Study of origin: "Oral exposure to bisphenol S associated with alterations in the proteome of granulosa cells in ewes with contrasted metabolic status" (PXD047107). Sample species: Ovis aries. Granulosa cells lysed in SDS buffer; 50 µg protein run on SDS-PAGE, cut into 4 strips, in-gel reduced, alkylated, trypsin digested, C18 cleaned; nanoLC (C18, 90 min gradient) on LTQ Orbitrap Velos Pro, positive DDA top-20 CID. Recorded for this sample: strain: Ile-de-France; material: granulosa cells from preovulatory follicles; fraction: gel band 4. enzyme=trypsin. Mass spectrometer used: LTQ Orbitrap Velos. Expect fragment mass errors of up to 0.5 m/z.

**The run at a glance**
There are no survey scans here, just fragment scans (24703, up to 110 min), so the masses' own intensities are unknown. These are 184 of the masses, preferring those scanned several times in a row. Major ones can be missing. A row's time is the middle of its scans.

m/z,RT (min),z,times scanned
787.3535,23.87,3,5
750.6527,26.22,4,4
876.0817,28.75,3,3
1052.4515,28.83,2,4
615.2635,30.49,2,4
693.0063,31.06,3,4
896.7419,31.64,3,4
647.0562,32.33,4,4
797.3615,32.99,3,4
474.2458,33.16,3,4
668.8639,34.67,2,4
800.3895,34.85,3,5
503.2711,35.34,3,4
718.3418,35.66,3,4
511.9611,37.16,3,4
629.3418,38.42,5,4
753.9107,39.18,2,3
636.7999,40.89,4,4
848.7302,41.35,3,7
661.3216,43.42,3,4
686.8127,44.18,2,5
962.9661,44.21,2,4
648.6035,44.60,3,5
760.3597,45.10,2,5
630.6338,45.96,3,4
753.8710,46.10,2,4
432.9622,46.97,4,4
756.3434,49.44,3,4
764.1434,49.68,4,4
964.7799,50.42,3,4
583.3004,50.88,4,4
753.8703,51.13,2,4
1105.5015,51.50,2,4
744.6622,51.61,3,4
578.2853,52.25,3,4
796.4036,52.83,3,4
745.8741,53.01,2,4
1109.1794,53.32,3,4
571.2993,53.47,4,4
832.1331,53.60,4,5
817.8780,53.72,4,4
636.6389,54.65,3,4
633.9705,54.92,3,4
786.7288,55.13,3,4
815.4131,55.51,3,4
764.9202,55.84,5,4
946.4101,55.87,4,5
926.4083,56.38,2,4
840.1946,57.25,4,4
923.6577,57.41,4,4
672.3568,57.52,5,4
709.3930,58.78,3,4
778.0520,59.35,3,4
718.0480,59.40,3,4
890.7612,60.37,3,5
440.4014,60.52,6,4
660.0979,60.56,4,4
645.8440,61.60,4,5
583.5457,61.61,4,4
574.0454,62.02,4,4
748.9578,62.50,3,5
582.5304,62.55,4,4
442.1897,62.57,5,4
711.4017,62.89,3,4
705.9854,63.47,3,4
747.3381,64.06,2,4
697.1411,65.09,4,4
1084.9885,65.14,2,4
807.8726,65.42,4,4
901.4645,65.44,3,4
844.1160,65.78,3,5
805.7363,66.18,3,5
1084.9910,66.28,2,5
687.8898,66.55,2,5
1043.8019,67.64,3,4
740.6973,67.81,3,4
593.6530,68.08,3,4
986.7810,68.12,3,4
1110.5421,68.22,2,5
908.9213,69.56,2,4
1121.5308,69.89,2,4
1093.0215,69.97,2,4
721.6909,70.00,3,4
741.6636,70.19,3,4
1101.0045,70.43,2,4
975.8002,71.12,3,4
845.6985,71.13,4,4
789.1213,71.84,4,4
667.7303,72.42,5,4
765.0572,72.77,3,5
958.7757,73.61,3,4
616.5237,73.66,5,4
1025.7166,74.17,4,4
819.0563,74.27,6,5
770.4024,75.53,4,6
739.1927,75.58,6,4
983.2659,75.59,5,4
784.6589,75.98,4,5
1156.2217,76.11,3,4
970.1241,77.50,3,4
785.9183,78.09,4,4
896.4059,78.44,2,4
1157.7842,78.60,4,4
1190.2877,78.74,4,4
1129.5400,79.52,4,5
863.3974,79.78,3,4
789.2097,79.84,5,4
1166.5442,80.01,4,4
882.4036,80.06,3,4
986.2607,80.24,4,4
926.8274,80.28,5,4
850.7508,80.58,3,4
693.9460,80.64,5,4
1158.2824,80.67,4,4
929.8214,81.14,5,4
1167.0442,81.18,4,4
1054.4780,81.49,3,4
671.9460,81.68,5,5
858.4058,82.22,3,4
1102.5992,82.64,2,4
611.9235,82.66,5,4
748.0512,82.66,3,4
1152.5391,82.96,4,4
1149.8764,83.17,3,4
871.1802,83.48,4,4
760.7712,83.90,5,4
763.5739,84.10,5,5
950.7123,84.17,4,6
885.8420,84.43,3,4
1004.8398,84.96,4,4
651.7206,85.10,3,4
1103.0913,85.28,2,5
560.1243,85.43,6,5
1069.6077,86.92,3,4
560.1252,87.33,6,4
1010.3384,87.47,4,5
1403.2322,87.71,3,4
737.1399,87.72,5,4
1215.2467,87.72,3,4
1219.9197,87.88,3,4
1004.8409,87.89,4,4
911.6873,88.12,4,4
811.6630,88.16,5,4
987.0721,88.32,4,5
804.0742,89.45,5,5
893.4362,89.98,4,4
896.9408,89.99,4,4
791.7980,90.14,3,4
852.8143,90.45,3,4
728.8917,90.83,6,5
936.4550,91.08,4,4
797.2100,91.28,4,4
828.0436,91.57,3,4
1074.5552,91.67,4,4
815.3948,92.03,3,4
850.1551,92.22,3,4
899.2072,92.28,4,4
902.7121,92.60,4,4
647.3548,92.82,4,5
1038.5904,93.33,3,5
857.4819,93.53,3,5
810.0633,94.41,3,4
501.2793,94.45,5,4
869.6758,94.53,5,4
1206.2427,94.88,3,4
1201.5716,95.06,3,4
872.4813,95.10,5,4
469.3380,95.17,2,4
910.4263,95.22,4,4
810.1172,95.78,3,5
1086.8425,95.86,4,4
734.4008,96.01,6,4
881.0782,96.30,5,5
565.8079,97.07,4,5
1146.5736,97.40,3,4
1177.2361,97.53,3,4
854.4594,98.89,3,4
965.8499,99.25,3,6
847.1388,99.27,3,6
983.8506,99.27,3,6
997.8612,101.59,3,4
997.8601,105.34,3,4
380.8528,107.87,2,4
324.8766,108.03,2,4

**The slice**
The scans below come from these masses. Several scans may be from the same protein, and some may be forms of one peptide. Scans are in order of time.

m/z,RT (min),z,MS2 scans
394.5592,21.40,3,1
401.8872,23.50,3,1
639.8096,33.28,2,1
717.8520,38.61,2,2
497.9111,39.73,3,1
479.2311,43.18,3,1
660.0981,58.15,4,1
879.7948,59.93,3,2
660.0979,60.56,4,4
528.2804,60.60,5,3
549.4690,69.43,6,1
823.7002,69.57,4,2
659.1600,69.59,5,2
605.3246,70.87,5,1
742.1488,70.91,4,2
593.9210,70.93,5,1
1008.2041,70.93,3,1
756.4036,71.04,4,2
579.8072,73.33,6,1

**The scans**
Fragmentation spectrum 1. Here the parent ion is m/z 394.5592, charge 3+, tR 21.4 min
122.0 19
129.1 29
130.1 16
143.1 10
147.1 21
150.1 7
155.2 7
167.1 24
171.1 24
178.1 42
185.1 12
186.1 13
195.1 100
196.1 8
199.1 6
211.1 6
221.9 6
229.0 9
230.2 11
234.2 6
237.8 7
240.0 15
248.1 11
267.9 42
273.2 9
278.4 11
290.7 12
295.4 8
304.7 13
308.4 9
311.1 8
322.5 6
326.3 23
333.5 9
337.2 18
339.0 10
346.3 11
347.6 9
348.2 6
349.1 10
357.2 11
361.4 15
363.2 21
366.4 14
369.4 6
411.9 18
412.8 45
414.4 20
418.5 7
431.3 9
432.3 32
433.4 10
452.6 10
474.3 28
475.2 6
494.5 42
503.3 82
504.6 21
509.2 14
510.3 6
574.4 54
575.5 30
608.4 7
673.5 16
Interpreted peaks:
- 147.1: y1
- 248.1: y2
- 361.4: y3
- 432.3: y4
- 503.3: y5
- 574.4: y6
- 673.5: y7
- 337.2: y7++
- 267.9: y8+++
- 494.5: y10++
- 195.1: b2
- 608.4: b6
- 304.7: b6++
- 230.2: y2-H2O
- 234.2: b3-H2O
- 167.1: a2
- 433.4: y4 isotope
Hits:
1) GHGEKVAAALTK	99%
From: Hemoglobin subunit alpha-1/2 (P68240) (or a close relative)

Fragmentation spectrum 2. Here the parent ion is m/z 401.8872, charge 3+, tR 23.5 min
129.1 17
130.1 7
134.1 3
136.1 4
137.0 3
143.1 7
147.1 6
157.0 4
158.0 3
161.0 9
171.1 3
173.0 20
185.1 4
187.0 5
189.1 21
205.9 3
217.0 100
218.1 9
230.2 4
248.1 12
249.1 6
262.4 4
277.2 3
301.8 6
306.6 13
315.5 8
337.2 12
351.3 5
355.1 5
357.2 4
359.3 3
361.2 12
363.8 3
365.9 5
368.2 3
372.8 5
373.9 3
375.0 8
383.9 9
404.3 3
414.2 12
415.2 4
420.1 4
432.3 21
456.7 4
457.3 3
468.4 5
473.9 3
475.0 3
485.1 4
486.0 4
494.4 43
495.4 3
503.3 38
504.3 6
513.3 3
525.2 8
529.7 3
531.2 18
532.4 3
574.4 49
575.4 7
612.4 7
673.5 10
Against scan 1, the neutral mass is about 21.98 Da heavier. The peaks in common include scan 1's y1, y2, y3, y4, y5, y6 and y7. Shifted by that mass, divided by the ion's charge: scan 1's b6++ to 315.5.
Interpreted peaks:
- 147.1: y1
- 248.1: y2
- 361.2: y3
- 432.3: y4
- 217.0: y4++
- 503.3: y5
- 574.4: y6
- 673.5: y7
- 531.2: b5
- 315.5: b6++
- 129.1: y1-H2O
- 306.6: b6-H2O++
- 337.2: y7++ or y10+++
- 414.2: y4-H2O or b9-NH3++
- 504.3: y5 isotope
- 575.4: y6 isotope
Hits:
1) GHGEKVAAALTK, carrying a sodium ion in place of a proton (+21.982 Da) at an undetermined site	90%
From: Hemoglobin subunit alpha-1/2 (P68240) (or a close relative)

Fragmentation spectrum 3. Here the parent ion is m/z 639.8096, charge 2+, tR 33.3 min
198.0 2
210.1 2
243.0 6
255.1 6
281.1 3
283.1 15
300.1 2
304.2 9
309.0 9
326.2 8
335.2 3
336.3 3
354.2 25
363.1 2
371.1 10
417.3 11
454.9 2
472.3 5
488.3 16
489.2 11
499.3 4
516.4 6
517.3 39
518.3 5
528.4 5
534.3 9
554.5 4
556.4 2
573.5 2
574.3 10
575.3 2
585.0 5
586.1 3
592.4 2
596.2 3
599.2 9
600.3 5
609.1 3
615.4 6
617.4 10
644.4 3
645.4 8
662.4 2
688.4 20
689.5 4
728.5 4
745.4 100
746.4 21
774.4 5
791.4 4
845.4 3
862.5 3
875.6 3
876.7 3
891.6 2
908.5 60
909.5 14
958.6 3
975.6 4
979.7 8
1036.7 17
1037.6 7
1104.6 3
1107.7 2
Interpreted peaks:
- 304.2: y2
- 417.3: y3
- 488.3: y4
- 617.4: y5
- 688.4: y6
- 745.4: y7
- 908.5: y8
- 454.9: y8++
- 979.7: y9
- 1036.7: y10
- 1107.7: y11
- 243.0: b3
- 300.1: b4
- 371.1: b5
- 534.3: b6
- 662.4: b8
- 791.4: b9
- 862.5: b10
- 975.6: b11
- 1104.6: b12
- 728.5: y7-NH3
- 283.1: b4-NH3
- 354.2: b5-NH3
- 517.3: b6-NH3
- 574.3: b7-NH3
- 645.4: b8-NH3
- 774.4: b9-NH3
- 845.4: b10-NH3
- 518.3: b6-NH3 isotope
- 575.3: b7-NH3 isotope
- 689.5: y6 isotope
- 746.4: y7 isotope
- 909.5: y8 isotope
- 1037.6: y10 isotope
Hits:
1) GNAGAYGAEALER	99%
From: Hemoglobin subunit alpha-1/2 (P68240) (or a close relative)

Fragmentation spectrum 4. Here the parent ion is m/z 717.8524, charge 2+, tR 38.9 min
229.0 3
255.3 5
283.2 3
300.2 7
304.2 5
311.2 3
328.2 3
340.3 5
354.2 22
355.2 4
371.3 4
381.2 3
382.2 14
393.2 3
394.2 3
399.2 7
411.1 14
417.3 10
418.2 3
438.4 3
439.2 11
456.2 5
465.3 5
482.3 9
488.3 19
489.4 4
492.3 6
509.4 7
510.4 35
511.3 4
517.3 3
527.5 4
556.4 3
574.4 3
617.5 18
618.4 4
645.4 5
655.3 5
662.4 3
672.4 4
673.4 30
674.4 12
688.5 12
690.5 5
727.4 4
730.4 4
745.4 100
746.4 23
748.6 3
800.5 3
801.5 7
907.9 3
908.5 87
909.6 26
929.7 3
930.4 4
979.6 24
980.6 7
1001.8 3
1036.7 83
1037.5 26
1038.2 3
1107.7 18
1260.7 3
Against scan 3, the neutral mass is about 156.09 Da heavier. Recurring here: that scan's y4, y5, y6, y7, y8, y9, y10 and y11. Shifted by that mass: scan 3's b4 to 456.2 (b6 here), b5 to 527.5 (b7 here), b6 to 690.5 (b8 here).
Interpreted peaks:
- 304.2: y2
- 417.3: y3
- 488.3: y4
- 617.5: y5
- 688.5: y6
- 745.4: y7
- 908.5: y8
- 979.6: y9
- 1036.7: y10
- 1107.7: y11
- 328.2: b4
- 456.2: b6
- 527.5: b7
- 690.5: b8
- 727.4: y7-H2O
- 311.2: b4-NH3
- 381.2: b5-H2O
- 382.2: b5-NH3
- 438.4: b6-H2O
- 439.2: b6-NH3
- 509.4: b7-H2O
- 672.4: b8-H2O
- 673.4: b8-NH3
- 730.4: b9-NH3
- 800.5: b10-H2O
- 801.5: b10-NH3
- 930.4: b11-NH3
- 300.2: a4
- 371.3: a5
- 418.2: y3 isotope
- 489.4: y4 isotope
- 618.4: y5 isotope
- 674.4: b8-NH3 isotope
- 746.4: y7 isotope
- 909.6: y8 isotope
- 980.6: y9 isotope
- 1037.5: y10 isotope
Hits:
1) VGGNAGAYGAEALER	99%
From: Hemoglobin subunit alpha-1/2 (P68240) (or a close relative)

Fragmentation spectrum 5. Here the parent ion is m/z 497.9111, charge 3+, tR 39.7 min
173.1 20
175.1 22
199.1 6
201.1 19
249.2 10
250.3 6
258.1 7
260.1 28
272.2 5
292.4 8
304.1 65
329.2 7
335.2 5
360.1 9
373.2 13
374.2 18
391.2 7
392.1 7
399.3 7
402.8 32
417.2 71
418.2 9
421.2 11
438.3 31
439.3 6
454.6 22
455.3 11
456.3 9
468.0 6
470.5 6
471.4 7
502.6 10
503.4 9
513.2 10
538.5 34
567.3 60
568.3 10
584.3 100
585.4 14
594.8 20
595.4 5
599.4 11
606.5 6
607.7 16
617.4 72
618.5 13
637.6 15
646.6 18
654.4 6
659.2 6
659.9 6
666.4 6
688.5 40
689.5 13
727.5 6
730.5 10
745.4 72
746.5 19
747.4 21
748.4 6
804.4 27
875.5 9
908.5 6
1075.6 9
Against scan 4, the neutral mass is about 57.02 Da heavier. Recurring here: that scan's y2, y3, y5, y6, y7 and y8. Moved by the same mass: that scan's b6 to 513.2, b7 to 584.3, b8 to 747.4.
Interpreted peaks:
- 175.1: y1
- 304.1: y2
- 417.2: y3
- 617.4: y5
- 688.5: y6
- 745.4: y7
- 373.2: y7++
- 908.5: y8
- 454.6: y8++
- 513.2: b6
- 584.3: b7
- 747.4: b8
- 374.2: b8++
- 804.4: b9
- 402.8: b9++
- 875.5: b10
- 438.3: b10++
- 1075.6: b12
- 538.5: b12++
- 594.8: b13++
- 399.3: y3-H2O
- 471.4: y4-NH3
- 599.4: y5-H2O
- 727.5: y7-H2O
- 418.2: y3 isotope
- 585.4: b7 isotope
- 618.5: y5 isotope
- 689.5: y6 isotope
- 746.5: y7 isotope
- 748.4: b8 isotope
Hits:
1) [Carbamidomethyl]-VGGNAGAYGAEALER	60%
From: Hemoglobin subunit alpha-1/2 (P68240) (or a close relative), if the peptide is right

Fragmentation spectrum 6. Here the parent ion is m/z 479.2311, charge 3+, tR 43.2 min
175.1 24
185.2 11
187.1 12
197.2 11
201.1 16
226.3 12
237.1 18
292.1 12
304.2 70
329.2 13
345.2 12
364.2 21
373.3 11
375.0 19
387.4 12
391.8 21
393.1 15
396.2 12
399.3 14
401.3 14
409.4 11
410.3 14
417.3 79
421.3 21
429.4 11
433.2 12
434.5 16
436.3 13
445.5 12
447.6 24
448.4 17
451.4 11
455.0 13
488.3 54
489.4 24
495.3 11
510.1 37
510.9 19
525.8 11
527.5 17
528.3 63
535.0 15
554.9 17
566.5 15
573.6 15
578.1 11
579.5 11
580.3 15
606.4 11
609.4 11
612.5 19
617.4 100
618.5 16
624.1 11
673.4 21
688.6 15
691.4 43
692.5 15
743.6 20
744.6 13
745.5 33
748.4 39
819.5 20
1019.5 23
Against scan 4, the neutral mass is about 0.98 Da heavier. Recurring here: scan 4's y2, y3, y4, y5 and y7.
Interpreted peaks:
- 175.1: y1
- 304.2: y2
- 417.3: y3
- 488.3: y4
- 617.4: y5
- 745.5: y7
- 373.3: y7++
- 455.0: y8++
- 329.2: b4
- 528.3: b7
- 691.4: b8
- 748.4: b9
- 819.5: b10
- 410.3: b10++
- 1019.5: b12
- 510.1: b12++
- 399.3: y3-H2O
- 401.3: b10-H2O++
- 489.4: y4 isotope
- 618.5: y5 isotope
- 692.5: b8 isotope
Hits:
1) VGGN[Deamidated]AGAYGAEALER	85%
From: Hemoglobin subunit alpha-1/2 (P68240) (or a close relative)

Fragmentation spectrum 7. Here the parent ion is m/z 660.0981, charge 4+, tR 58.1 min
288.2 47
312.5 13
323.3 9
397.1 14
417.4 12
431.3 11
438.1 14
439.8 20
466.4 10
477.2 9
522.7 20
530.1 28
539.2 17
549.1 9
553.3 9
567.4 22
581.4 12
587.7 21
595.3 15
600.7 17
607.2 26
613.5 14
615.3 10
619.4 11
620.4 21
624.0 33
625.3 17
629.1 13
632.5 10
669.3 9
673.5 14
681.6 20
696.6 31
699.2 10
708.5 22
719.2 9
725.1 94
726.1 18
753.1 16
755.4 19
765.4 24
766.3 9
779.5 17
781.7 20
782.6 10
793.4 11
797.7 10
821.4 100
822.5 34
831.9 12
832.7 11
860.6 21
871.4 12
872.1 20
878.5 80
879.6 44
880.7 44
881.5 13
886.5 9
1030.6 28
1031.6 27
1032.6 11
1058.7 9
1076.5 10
Interpreted peaks: no ion series assigned
Hits: no confident match

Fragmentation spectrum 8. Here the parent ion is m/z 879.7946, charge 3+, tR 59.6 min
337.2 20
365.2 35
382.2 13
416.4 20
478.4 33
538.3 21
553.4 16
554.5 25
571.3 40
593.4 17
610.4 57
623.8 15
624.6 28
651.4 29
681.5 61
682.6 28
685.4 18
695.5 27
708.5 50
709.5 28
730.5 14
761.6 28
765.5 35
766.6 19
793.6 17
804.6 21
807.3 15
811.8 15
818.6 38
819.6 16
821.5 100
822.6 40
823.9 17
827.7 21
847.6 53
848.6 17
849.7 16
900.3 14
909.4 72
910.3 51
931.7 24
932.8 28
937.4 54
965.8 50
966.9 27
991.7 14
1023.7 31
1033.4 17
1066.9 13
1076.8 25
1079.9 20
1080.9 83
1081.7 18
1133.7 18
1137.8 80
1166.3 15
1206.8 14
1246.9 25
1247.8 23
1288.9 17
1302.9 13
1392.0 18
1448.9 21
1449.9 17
Interpreted peaks:
- 416.4: y3
- 553.4: y4
- 624.6: y5
- 818.6: y6
- 931.7: y7
- 1133.7: y9
- 1246.9: y10
- 681.5: y11++
- 1448.9: y12
- 909.4: y16++
- 965.8: y17++
- 1080.9: y19++
- 365.2: b4
- 478.4: b5
- 593.4: b6
- 708.5: b7
- 821.5: b8
- 709.5: b7 isotope
- 819.6: y6 isotope
- 822.6: b8 isotope
- 1247.8: y10 isotope
- 1449.9: y12 isotope
Hits:
1) AVGHLDDLPGTLSDLSDLH[Carbamidomethyl]AHKLR	30%
2) AVGHLDDLPGTLSDLSDLHAHK[Carbamidomethyl]LR	20%
3) AVGHLDDLPGTLSDLSDLHAH[Carbamidomethyl]KLR	20%
From: Hemoglobin subunit alpha-1/2 (P68240) (or a close relative), if the peptide is right

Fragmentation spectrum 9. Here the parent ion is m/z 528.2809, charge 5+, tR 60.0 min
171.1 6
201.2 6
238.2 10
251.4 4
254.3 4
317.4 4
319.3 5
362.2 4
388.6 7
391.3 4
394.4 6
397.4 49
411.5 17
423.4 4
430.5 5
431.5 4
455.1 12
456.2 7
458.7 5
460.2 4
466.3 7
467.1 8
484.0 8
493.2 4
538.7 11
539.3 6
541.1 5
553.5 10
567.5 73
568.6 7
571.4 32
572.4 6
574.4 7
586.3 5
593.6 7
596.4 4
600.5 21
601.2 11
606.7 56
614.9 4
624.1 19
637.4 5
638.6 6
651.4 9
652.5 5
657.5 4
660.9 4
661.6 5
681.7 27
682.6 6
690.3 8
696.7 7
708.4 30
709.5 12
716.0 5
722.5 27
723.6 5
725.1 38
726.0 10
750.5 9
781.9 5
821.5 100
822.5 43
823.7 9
Interpreted peaks:
- 567.5: y9++
- 624.1: y10++
- 725.1: y12++
- 484.0: y12+++
- 606.7: y16+++
- 171.1: b2
- 708.4: b7
- 821.5: b8
- 411.5: b8++
- 722.5: b21+++
- 681.7: y11++ or y5
- 709.5: b7 isotope
- 822.5: b8 isotope
Hits:
1) AVGHLDDLPGTLSDLSDLHAHK[Carbamidomethyl]LR	35%
2) AVGHLDDLPGTLSDLSDLH[Carbamidomethyl]AHKLR	15%
3) AVGHLDDLPGTLSDLSDLHAH[Carbamidomethyl]KLR	15%
From: Hemoglobin subunit alpha-1/2 (P68240) (or a close relative), if the peptide is right

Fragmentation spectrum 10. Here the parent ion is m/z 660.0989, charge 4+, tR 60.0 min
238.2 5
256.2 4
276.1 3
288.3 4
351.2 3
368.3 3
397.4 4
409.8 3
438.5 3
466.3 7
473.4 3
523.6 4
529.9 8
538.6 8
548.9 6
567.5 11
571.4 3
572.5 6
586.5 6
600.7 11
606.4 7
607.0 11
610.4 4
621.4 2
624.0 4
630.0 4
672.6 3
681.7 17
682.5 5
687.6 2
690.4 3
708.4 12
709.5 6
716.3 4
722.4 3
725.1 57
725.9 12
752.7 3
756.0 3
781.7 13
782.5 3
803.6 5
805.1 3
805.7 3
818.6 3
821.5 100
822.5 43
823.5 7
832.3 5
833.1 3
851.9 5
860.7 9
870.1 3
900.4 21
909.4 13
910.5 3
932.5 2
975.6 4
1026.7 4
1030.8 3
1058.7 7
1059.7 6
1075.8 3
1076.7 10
Interpreted peaks:
- 288.3: y2
- 473.4: y3
- 610.4: y4
- 818.6: y6
- 567.5: y9++
- 725.1: y12++
- 781.7: y13++
- 832.3: y14++
- 860.7: y15++
- 909.4: y16++
- 708.4: b7
- 821.5: b8
- 975.6: b10
- 1076.7: b11
- 600.7: y16-H2O+++
- 690.4: b7-H2O
- 681.7: y5 or y11++
- 709.5: b7 isotope
- 822.5: b8 isotope
Hits:
1) AVGHLDDLPGTLSDLSDLHAHK[Carbamidomethyl]LR	55%
2) AVGHLDDLPGTLSDLSDLHAH[Carbamidomethyl]KLR	10%
From: Hemoglobin subunit alpha-1/2 (P68240) (or a close relative), if the peptide is right

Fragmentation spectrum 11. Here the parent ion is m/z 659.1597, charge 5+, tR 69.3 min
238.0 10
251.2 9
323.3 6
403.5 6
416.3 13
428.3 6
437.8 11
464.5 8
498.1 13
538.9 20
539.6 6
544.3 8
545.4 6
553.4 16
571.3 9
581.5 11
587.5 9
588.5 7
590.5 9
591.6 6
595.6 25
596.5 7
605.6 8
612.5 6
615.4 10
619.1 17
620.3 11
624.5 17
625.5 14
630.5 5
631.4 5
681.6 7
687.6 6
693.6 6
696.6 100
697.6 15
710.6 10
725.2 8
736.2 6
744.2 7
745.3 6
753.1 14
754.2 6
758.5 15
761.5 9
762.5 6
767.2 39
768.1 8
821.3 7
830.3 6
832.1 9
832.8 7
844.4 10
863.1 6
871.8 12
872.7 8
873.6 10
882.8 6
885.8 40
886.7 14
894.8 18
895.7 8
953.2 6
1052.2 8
Interpreted peaks:
- 416.3: y3
- 553.4: y4
- 624.5: y5
- 761.5: y6
- 437.8: y7++
- 696.6: y12++
- 753.1: y13++
- 832.1: y15++
- 710.6: b14++
- 767.2: b15++
- 844.4: b17++
- 894.8: b18++
- 871.8: y16-H2O++
- 885.8: b18-H2O++
- 538.9: b11++ or y9++
- 595.6: b12++ or y10++
- 1052.2: y19++ or b21++
Hits:
1) VAAALTK[Carbamidomethyl]AVGHLDDLPGTLSDLSDLHAHKLR	20%
2) [Carbamidomethyl]-VAAALTKAVGHLDDLPGTLSDLSDLHAHKLR	20%
3) VAAALTKAVGH[Carbamidomethyl]LDDLPGTLSDLSDLHAHKLR	10%
From: Hemoglobin subunit alpha-1/2 (P68240) (or a close relative), if the peptide is right

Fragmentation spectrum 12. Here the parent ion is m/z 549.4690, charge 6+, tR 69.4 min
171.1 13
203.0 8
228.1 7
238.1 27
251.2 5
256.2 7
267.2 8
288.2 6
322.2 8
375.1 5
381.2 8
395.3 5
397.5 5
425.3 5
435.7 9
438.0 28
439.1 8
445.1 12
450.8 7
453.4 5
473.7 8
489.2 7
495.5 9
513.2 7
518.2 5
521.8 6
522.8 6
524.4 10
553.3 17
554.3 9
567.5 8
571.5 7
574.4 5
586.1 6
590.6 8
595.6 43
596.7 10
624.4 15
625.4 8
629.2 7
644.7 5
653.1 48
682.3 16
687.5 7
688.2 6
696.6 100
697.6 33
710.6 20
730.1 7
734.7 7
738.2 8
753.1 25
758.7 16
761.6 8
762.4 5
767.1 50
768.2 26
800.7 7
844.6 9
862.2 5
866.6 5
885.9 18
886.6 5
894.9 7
Interpreted peaks:
- 288.2: y2
- 553.3: y4
- 624.4: y5
- 761.6: y6
- 438.0: y7++
- 495.5: y8++
- 696.6: y12++
- 753.1: y13++
- 171.1: b2
- 710.6: b14++
- 767.1: b15++
- 595.6: b12++ or y10++
- 653.1: b13++ or y11++
- 625.4: y5 isotope
Hits:
1) VAAALTK[Carbamidomethyl]AVGHLDDLPGTLSDLSDLHAHKLR	15%
2) VAAALTKAVGH[Carbamidomethyl]LDDLPGTLSDLSDLHAHKLR	10%
3) [Carbamidomethyl]-VAAALTKAVGHLDDLPGTLSDLSDLHAHKLR	5%
From: Hemoglobin subunit alpha-1/2 (P68240) (or a close relative), if the peptide is right

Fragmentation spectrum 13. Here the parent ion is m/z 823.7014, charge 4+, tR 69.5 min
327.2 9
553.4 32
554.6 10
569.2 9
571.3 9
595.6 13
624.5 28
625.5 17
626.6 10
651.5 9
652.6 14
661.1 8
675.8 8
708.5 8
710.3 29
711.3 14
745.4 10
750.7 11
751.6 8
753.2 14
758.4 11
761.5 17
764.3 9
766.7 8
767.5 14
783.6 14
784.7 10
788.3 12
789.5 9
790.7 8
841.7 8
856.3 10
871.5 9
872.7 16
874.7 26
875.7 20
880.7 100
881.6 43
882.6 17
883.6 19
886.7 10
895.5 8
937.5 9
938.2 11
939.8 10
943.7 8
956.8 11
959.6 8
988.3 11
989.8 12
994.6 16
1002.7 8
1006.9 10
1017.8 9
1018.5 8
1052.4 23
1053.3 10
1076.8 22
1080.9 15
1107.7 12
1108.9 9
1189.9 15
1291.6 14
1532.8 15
Interpreted peaks:
- 553.4: y4
- 624.5: y5
- 761.5: y6
- 874.7: y7
- 989.8: y8
- 753.2: y13++
- 880.7: y16++
- 783.6: b8
- 939.8: b10
- 1002.7: b29+++
- 595.6: b12++ or y10++
- 937.5: y17++ or y26+++
- 994.6: y18++ or b20++
- 1052.4: y19++ or b21++
- 1076.8: y9 or b11
- 1189.9: b12 or y10
- 554.6: y4 isotope
Hits:
1) [Carbamidomethyl]-VAAALTKAVGHLDDLPGTLSDLSDLHAHKLR	35%
2) VAAALTK[Carbamidomethyl]AVGHLDDLPGTLSDLSDLHAHKLR	15%
3) VAAALTKAVGH[Carbamidomethyl]LDDLPGTLSDLSDLHAHKLR	10%
4) VAAALTKAVGHLD[Carbamidomethyl]DLPGTLSDLSDLHAHKLR	5%
From: Hemoglobin subunit alpha-1/2 (P68240) (or a close relative), if the peptide is right

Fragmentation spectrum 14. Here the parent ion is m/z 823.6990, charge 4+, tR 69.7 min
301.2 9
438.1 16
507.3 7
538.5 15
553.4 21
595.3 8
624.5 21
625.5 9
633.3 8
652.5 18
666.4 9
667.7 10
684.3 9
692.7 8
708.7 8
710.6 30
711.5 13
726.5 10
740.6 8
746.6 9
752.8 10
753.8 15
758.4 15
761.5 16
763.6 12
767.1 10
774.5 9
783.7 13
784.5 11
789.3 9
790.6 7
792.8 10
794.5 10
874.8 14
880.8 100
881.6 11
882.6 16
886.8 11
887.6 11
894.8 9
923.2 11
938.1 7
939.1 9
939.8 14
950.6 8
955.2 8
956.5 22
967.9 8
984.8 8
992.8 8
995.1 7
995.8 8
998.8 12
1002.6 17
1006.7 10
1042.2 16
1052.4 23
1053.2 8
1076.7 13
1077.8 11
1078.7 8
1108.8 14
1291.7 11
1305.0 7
Interpreted peaks:
- 553.4: y4
- 624.5: y5
- 761.5: y6
- 874.8: y7
- 438.1: y7++
- 880.8: y16++
- 783.7: b8
- 882.6: b9
- 939.8: b10
- 710.6: b14++
- 767.1: b15++
- 894.8: b18++
- 1002.6: b29+++
- 1052.4: y19++ or b21++
- 1076.7: y9 or b11
- 1108.8: y20++ or b22++
- 625.5: y5 isotope
Hits:
1) [Carbamidomethyl]-VAAALTKAVGHLDDLPGTLSDLSDLHAHKLR	25%
2) VAAALTKAVGH[Carbamidomethyl]LDDLPGTLSDLSDLHAHKLR	20%
3) VAAALTK[Carbamidomethyl]AVGHLDDLPGTLSDLSDLHAHKLR	15%
From: Hemoglobin subunit alpha-1/2 (P68240) (or a close relative), if the peptide is right

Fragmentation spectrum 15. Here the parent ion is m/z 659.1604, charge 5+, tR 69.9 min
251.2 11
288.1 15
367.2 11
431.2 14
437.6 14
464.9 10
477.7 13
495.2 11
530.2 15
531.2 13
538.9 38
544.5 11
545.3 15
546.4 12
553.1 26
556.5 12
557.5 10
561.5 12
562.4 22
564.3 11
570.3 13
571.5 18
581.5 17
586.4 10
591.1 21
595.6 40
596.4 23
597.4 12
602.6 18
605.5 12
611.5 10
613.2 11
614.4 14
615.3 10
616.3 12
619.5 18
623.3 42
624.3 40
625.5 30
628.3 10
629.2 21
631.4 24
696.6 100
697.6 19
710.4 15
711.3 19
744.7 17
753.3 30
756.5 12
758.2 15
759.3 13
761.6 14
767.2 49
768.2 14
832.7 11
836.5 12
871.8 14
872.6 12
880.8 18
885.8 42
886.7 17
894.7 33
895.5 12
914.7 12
Interpreted peaks:
- 288.1: y2
- 761.6: y6
- 696.6: y12++
- 880.8: y16++
- 710.4: b14++
- 767.2: b15++
- 894.7: b18++
- 885.8: b18-H2O++
- 538.9: b11++ or y9++
- 595.6: b12++ or y10++
Hits:
1) VAAALTK[Carbamidomethyl]AVGHLDDLPGTLSDLSDLHAHKLR	15%
2) VAAALTKAVGH[Carbamidomethyl]LDDLPGTLSDLSDLHAHKLR	5%
3) [Carbamidomethyl]-VAAALTKAVGHLDDLPGTLSDLSDLHAHKLR	5%
From: Hemoglobin subunit alpha-1/2 (P68240) (or a close relative), if the peptide is right

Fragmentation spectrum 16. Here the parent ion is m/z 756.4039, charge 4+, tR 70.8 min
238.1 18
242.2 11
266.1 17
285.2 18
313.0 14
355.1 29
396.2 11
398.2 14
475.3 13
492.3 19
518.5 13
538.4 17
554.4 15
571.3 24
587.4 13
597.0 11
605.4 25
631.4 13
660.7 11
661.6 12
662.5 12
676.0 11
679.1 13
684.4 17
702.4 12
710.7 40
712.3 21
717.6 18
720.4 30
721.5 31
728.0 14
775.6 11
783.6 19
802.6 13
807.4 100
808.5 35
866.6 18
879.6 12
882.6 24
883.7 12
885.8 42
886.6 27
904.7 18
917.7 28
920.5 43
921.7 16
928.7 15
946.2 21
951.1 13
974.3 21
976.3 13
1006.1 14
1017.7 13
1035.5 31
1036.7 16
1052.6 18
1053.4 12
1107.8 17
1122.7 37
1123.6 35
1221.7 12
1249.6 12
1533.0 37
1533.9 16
Interpreted peaks: no ion series assigned
Hits: no peptide assigned

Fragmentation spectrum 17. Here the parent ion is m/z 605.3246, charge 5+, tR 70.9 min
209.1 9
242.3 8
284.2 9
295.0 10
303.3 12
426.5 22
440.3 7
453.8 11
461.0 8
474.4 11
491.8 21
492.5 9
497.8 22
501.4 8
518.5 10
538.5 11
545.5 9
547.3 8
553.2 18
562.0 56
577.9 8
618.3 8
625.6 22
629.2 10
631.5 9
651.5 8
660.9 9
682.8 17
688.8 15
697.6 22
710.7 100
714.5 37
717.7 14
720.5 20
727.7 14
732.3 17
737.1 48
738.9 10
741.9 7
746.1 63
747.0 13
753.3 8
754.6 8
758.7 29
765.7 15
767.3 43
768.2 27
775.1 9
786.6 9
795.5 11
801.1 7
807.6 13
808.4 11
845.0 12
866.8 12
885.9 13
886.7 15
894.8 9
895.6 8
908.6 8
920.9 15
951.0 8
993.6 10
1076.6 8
Interpreted peaks: no ion series assigned
Hits: no confident match

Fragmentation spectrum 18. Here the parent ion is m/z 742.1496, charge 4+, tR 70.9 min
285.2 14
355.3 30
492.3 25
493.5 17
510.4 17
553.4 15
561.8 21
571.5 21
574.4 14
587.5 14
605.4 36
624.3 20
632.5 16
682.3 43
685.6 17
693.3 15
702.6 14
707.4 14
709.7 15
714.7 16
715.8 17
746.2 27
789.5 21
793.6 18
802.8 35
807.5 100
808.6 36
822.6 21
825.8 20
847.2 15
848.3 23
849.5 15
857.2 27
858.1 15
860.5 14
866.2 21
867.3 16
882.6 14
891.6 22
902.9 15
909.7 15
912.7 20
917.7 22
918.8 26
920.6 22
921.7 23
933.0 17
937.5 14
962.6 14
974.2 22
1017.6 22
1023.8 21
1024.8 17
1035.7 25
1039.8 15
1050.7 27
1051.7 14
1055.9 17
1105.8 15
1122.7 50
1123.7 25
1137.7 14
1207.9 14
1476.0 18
Interpreted peaks:
- 355.3: y3
- 492.3: y4
- 605.4: y5
- 807.5: y7
- 920.6: y8
- 1035.7: y9
- 1122.7: y10
- 561.8: y10++
- 746.2: y14++
- 802.8: y15++
- 917.7: y17++
- 974.2: y18++
- 882.6: b10
- 510.4: b11++
- 624.3: b13++
- 682.3: b14++
- 1476.0: b15
- 866.2: b18++
- 1023.8: b21++
- 789.5: y7-H2O
- 1017.6: y9-H2O
- 793.6: y15-H2O++
- 857.2: b18-H2O++
- 285.2: a4
- 808.6: y7 isotope
Hits:
1) VAAALTKAVGHLDDLPGTLSDLSDLHAHK	99%
From: Hemoglobin subunit alpha-1/2 (P68240) (or a close relative)

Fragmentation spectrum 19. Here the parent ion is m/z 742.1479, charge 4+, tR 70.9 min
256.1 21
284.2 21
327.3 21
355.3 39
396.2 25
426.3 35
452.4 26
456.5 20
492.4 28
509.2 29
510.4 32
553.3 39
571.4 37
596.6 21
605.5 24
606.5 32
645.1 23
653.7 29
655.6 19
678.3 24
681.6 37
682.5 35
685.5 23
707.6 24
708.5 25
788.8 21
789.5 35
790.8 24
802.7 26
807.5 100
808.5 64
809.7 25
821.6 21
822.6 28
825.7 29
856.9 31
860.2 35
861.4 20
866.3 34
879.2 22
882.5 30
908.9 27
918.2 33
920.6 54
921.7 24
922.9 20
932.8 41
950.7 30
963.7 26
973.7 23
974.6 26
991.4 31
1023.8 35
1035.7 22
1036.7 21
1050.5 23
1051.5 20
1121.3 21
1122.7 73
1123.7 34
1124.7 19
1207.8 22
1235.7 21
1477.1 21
The same precursor as scan 18 and at about the same time. Shared peaks include that scan's b21++, y3, y4, y5, y7, y8, y10 and y15++.
Interpreted peaks:
- 284.2: y2
- 355.3: y3
- 492.4: y4
- 605.5: y5
- 807.5: y7
- 920.6: y8
- 1122.7: y10
- 1235.7: y11
- 802.7: y15++
- 860.2: y16++
- 932.8: y27+++
- 426.3: b5
- 655.6: b7
- 882.5: b10
- 510.4: b11++
- 866.3: b18++
- 1023.8: b21++
- 708.5: b8-H2O
- 825.7: b9 or b25+++
- 808.5: y7 isotope
- 921.7: y8 isotope
Hits:
1) VAAALTKAVGHLDDLPGTLSDLSDLHAHK	99%
From: Hemoglobin subunit alpha-1/2 (P68240) (or a close relative)

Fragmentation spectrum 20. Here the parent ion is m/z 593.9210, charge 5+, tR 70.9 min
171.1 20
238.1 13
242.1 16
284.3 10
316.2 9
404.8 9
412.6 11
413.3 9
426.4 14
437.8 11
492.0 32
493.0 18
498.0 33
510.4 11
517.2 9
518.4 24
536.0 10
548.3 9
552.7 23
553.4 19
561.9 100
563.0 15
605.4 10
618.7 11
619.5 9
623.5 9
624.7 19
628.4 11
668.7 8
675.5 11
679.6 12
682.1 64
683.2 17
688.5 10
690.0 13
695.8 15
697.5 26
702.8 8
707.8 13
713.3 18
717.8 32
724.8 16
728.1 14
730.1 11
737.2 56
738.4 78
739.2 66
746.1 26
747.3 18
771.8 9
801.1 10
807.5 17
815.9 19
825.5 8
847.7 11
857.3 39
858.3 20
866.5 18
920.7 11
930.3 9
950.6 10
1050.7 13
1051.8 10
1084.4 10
Same neutral mass as scan 18, at another charge and at about the same time. Shared peaks include scan 18's b11++, b14++, y4, y5, y10++ and y14++.
Interpreted peaks:
- 284.3: y2
- 492.0: y4
- 605.4: y5
- 518.4: y9++
- 561.9: y10++
- 697.5: y13++
- 746.1: y14++
- 498.0: y14+++
- 847.7: y24+++
- 171.1: b2
- 242.1: b3
- 426.4: b5
- 825.5: b9
- 413.3: b9++
- 510.4: b11++
- 682.1: b14++
- 738.4: b15++
- 807.5: y7 or b9-H2O
Hits:
1) VAAALTKAVGHLDDLPGTLSDLSDLHAHK	99%
From: Hemoglobin subunit alpha-1/2 (P68240) (or a close relative)

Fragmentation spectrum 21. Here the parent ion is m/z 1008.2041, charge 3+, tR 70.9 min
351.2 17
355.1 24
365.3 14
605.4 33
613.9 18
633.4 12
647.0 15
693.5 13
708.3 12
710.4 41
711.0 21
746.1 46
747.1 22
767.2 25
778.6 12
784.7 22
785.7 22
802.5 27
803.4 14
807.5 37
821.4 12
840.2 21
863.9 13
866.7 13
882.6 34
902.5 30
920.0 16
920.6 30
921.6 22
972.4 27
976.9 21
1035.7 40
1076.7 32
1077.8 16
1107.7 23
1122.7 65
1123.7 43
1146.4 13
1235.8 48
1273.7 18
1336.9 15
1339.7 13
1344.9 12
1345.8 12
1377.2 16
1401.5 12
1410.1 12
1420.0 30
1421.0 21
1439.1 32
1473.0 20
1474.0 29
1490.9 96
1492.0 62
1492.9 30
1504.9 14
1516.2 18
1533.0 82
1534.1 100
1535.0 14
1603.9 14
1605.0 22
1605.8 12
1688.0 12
Interpreted peaks:
- 605.4: y5
- 807.5: y7
- 920.6: y8
- 1035.7: y9
- 1122.7: y10
- 1235.8: y11
- 1336.9: y12
- 1490.9: y14
- 746.1: y14++
- 1603.9: y15
- 802.5: y15++
- 866.7: y24+++
- 882.6: b10
- 1076.7: b11
- 1420.0: b14
- 710.4: b14++
- 1533.0: b15
- 767.2: b15++
- 1439.1: b28++
- 902.5: y8-H2O
- 921.6: y8 isotope
- 1077.8: b11 isotope
- 1123.7: y10 isotope
- 1421.0: b14 isotope
- 1492.0: y14 isotope
Hits:
1) VAAALTKAVGH[Carbamidomethyl]LDDLPGTLSDLSDLHAHK	15%
2) [Carbamidomethyl]-VAAALTKAVGHLDDLPGTLSDLSDLHAHK	10%
From: Hemoglobin subunit alpha-1/2 (P68240) (or a close relative), if the peptide is right

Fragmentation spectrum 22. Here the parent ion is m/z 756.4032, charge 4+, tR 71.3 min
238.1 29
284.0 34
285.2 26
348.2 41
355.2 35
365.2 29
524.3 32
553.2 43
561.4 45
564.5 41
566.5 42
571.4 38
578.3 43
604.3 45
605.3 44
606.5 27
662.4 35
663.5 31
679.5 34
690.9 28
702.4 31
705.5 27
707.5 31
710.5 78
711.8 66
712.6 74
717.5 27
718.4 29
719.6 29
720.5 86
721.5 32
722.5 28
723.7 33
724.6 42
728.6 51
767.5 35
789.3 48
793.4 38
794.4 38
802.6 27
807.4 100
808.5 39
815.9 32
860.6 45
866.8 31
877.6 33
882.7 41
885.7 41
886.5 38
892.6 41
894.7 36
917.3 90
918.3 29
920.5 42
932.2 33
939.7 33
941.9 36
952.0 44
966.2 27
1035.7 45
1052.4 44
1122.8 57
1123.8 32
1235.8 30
Against scan 18, the neutral mass is about 57.01 Da heavier. Recurring here: scan 18's y3, y7, y8, y9, y10 and y15++. Moved by the same mass, divided by the ion's charge: that scan's b10 to 939.7, b14++ to 710.5, b18++ to 894.7, b21++ to 1052.4.
Interpreted peaks:
- 355.2: y3
- 720.5: y6
- 807.4: y7
- 920.5: y8
- 1035.7: y9
- 1122.8: y10
- 1235.8: y11
- 802.6: y15++
- 712.6: b7
- 882.7: b9
- 939.7: b10
- 710.5: b14++
- 815.9: b16++
- 894.7: b18++
- 1052.4: b21++
- 721.5: y6 isotope
- 808.5: y7 isotope
- 1123.8: y10 isotope
Hits:
1) [Carbamidomethyl]-VAAALTKAVGHLDDLPGTLSDLSDLHAHK	55%
2) VAAALTK[Carbamidomethyl]AVGHLDDLPGTLSDLSDLHAHK	10%
From: Hemoglobin subunit alpha-1/2 (P68240) (or a close relative), if the peptide is right

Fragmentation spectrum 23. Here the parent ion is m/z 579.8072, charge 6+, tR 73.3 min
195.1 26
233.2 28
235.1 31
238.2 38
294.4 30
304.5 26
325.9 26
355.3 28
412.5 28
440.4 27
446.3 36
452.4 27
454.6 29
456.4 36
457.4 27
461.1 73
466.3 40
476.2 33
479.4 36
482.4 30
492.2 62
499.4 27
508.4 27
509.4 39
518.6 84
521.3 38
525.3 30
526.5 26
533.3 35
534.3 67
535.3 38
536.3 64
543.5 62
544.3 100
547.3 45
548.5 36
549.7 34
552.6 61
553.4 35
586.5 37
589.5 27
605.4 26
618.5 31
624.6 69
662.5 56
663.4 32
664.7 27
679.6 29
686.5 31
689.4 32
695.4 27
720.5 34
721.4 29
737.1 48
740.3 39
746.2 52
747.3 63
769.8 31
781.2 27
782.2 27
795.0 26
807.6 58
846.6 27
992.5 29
Relative to scan 18, the neutral mass is about 508.23 Da heavier. Recurring here: that scan's y3, y4, y5 and y7.
Interpreted peaks:
- 355.3: y3
- 492.2: y4
- 605.4: y5
- 720.5: y6
- 807.6: y7
- 195.1: b2
- 509.4: b5
- 679.6: b7
- 624.6: b19+++
- 992.5: b20++
- 518.6: b11++ or y9++
Hits:
1) GHGEKVAAALTKAVGHLDDLPGTLSDLSDLHAHK	99%
From: Hemoglobin subunit alpha-1/2 (P68240) (or a close relative)

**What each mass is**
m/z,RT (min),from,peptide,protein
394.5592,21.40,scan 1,GHGEKVAAALTK,Hemoglobin subunit alpha-1/2 (P68240) (or a close relative)
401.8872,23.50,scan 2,"GHGEKVAAALTK plus a sodium ion in place of a proton (+21.982 Da), site not determined",Hemoglobin subunit alpha-1/2 (P68240) (or a close relative)
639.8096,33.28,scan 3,GNAGAYGAEALER,Hemoglobin subunit alpha-1/2 (P68240) (or a close relative)
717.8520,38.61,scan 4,VGGNAGAYGAEALER,Hemoglobin subunit alpha-1/2 (P68240) (or a close relative)
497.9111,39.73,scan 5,[Carbamidomethyl]-VGGNAGAYGAEALER (uncertain),"Hemoglobin subunit alpha-1/2 (P68240) (or a close relative), if the peptide is right"
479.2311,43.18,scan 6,VGGN[Deamidated]AGAYGAEALER,Hemoglobin subunit alpha-1/2 (P68240) (or a close relative)
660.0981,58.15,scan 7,no label,-
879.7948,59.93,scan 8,AVGHLDDLPGTLSDLSDLH[Carbamidomethyl]AHKLR (only a guess),"Hemoglobin subunit alpha-1/2 (P68240) (or a close relative), if the peptide is right"
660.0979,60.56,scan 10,AVGHLDDLPGTLSDLSDLHAHK[Carbamidomethyl]LR (uncertain),"Hemoglobin subunit alpha-1/2 (P68240) (or a close relative), if the peptide is right"
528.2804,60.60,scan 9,AVGHLDDLPGTLSDLSDLHAHK[Carbamidomethyl]LR (only a guess),"Hemoglobin subunit alpha-1/2 (P68240) (or a close relative), if the peptide is right"
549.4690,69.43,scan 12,VAAALTK[Carbamidomethyl]AVGHLDDLPGTLSDLSDLHAHKLR (only a guess),"Hemoglobin subunit alpha-1/2 (P68240) (or a close relative), if the peptide is right"
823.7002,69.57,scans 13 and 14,[Carbamidomethyl]-VAAALTKAVGHLDDLPGTLSDLSDLHAHKLR (only a guess),"Hemoglobin subunit alpha-1/2 (P68240) (or a close relative), if the peptide is right"
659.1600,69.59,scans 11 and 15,VAAALTK[Carbamidomethyl]AVGHLDDLPGTLSDLSDLHAHKLR (only a guess),"Hemoglobin subunit alpha-1/2 (P68240) (or a close relative), if the peptide is right"
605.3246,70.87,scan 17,no label,-
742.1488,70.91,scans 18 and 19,VAAALTKAVGHLDDLPGTLSDLSDLHAHK,Hemoglobin subunit alpha-1/2 (P68240) (or a close relative)
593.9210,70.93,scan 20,VAAALTKAVGHLDDLPGTLSDLSDLHAHK,Hemoglobin subunit alpha-1/2 (P68240) (or a close relative)
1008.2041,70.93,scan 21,VAAALTKAVGH[Carbamidomethyl]LDDLPGTLSDLSDLHAHK (only a guess),"Hemoglobin subunit alpha-1/2 (P68240) (or a close relative), if the peptide is right"
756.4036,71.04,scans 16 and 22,[Carbamidomethyl]-VAAALTKAVGHLDDLPGTLSDLSDLHAHK (uncertain),"Hemoglobin subunit alpha-1/2 (P68240) (or a close relative), if the peptide is right"
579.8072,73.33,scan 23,GHGEKVAAALTKAVGHLDDLPGTLSDLSDLHAHK,Hemoglobin subunit alpha-1/2 (P68240) (or a close relative)

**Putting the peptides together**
- Scans 1, 2, 3, 4, 6, 18, 19, 20 and 23: 5 peptides of Hemoglobin subunit alpha-1/2 (P68240). These scans cover residues 18-32 and 58-91 of its 142 residues. Scans 5, 8, 9, 10, 11, 12, 13, 14, 15, 21 and 22 may belong here too.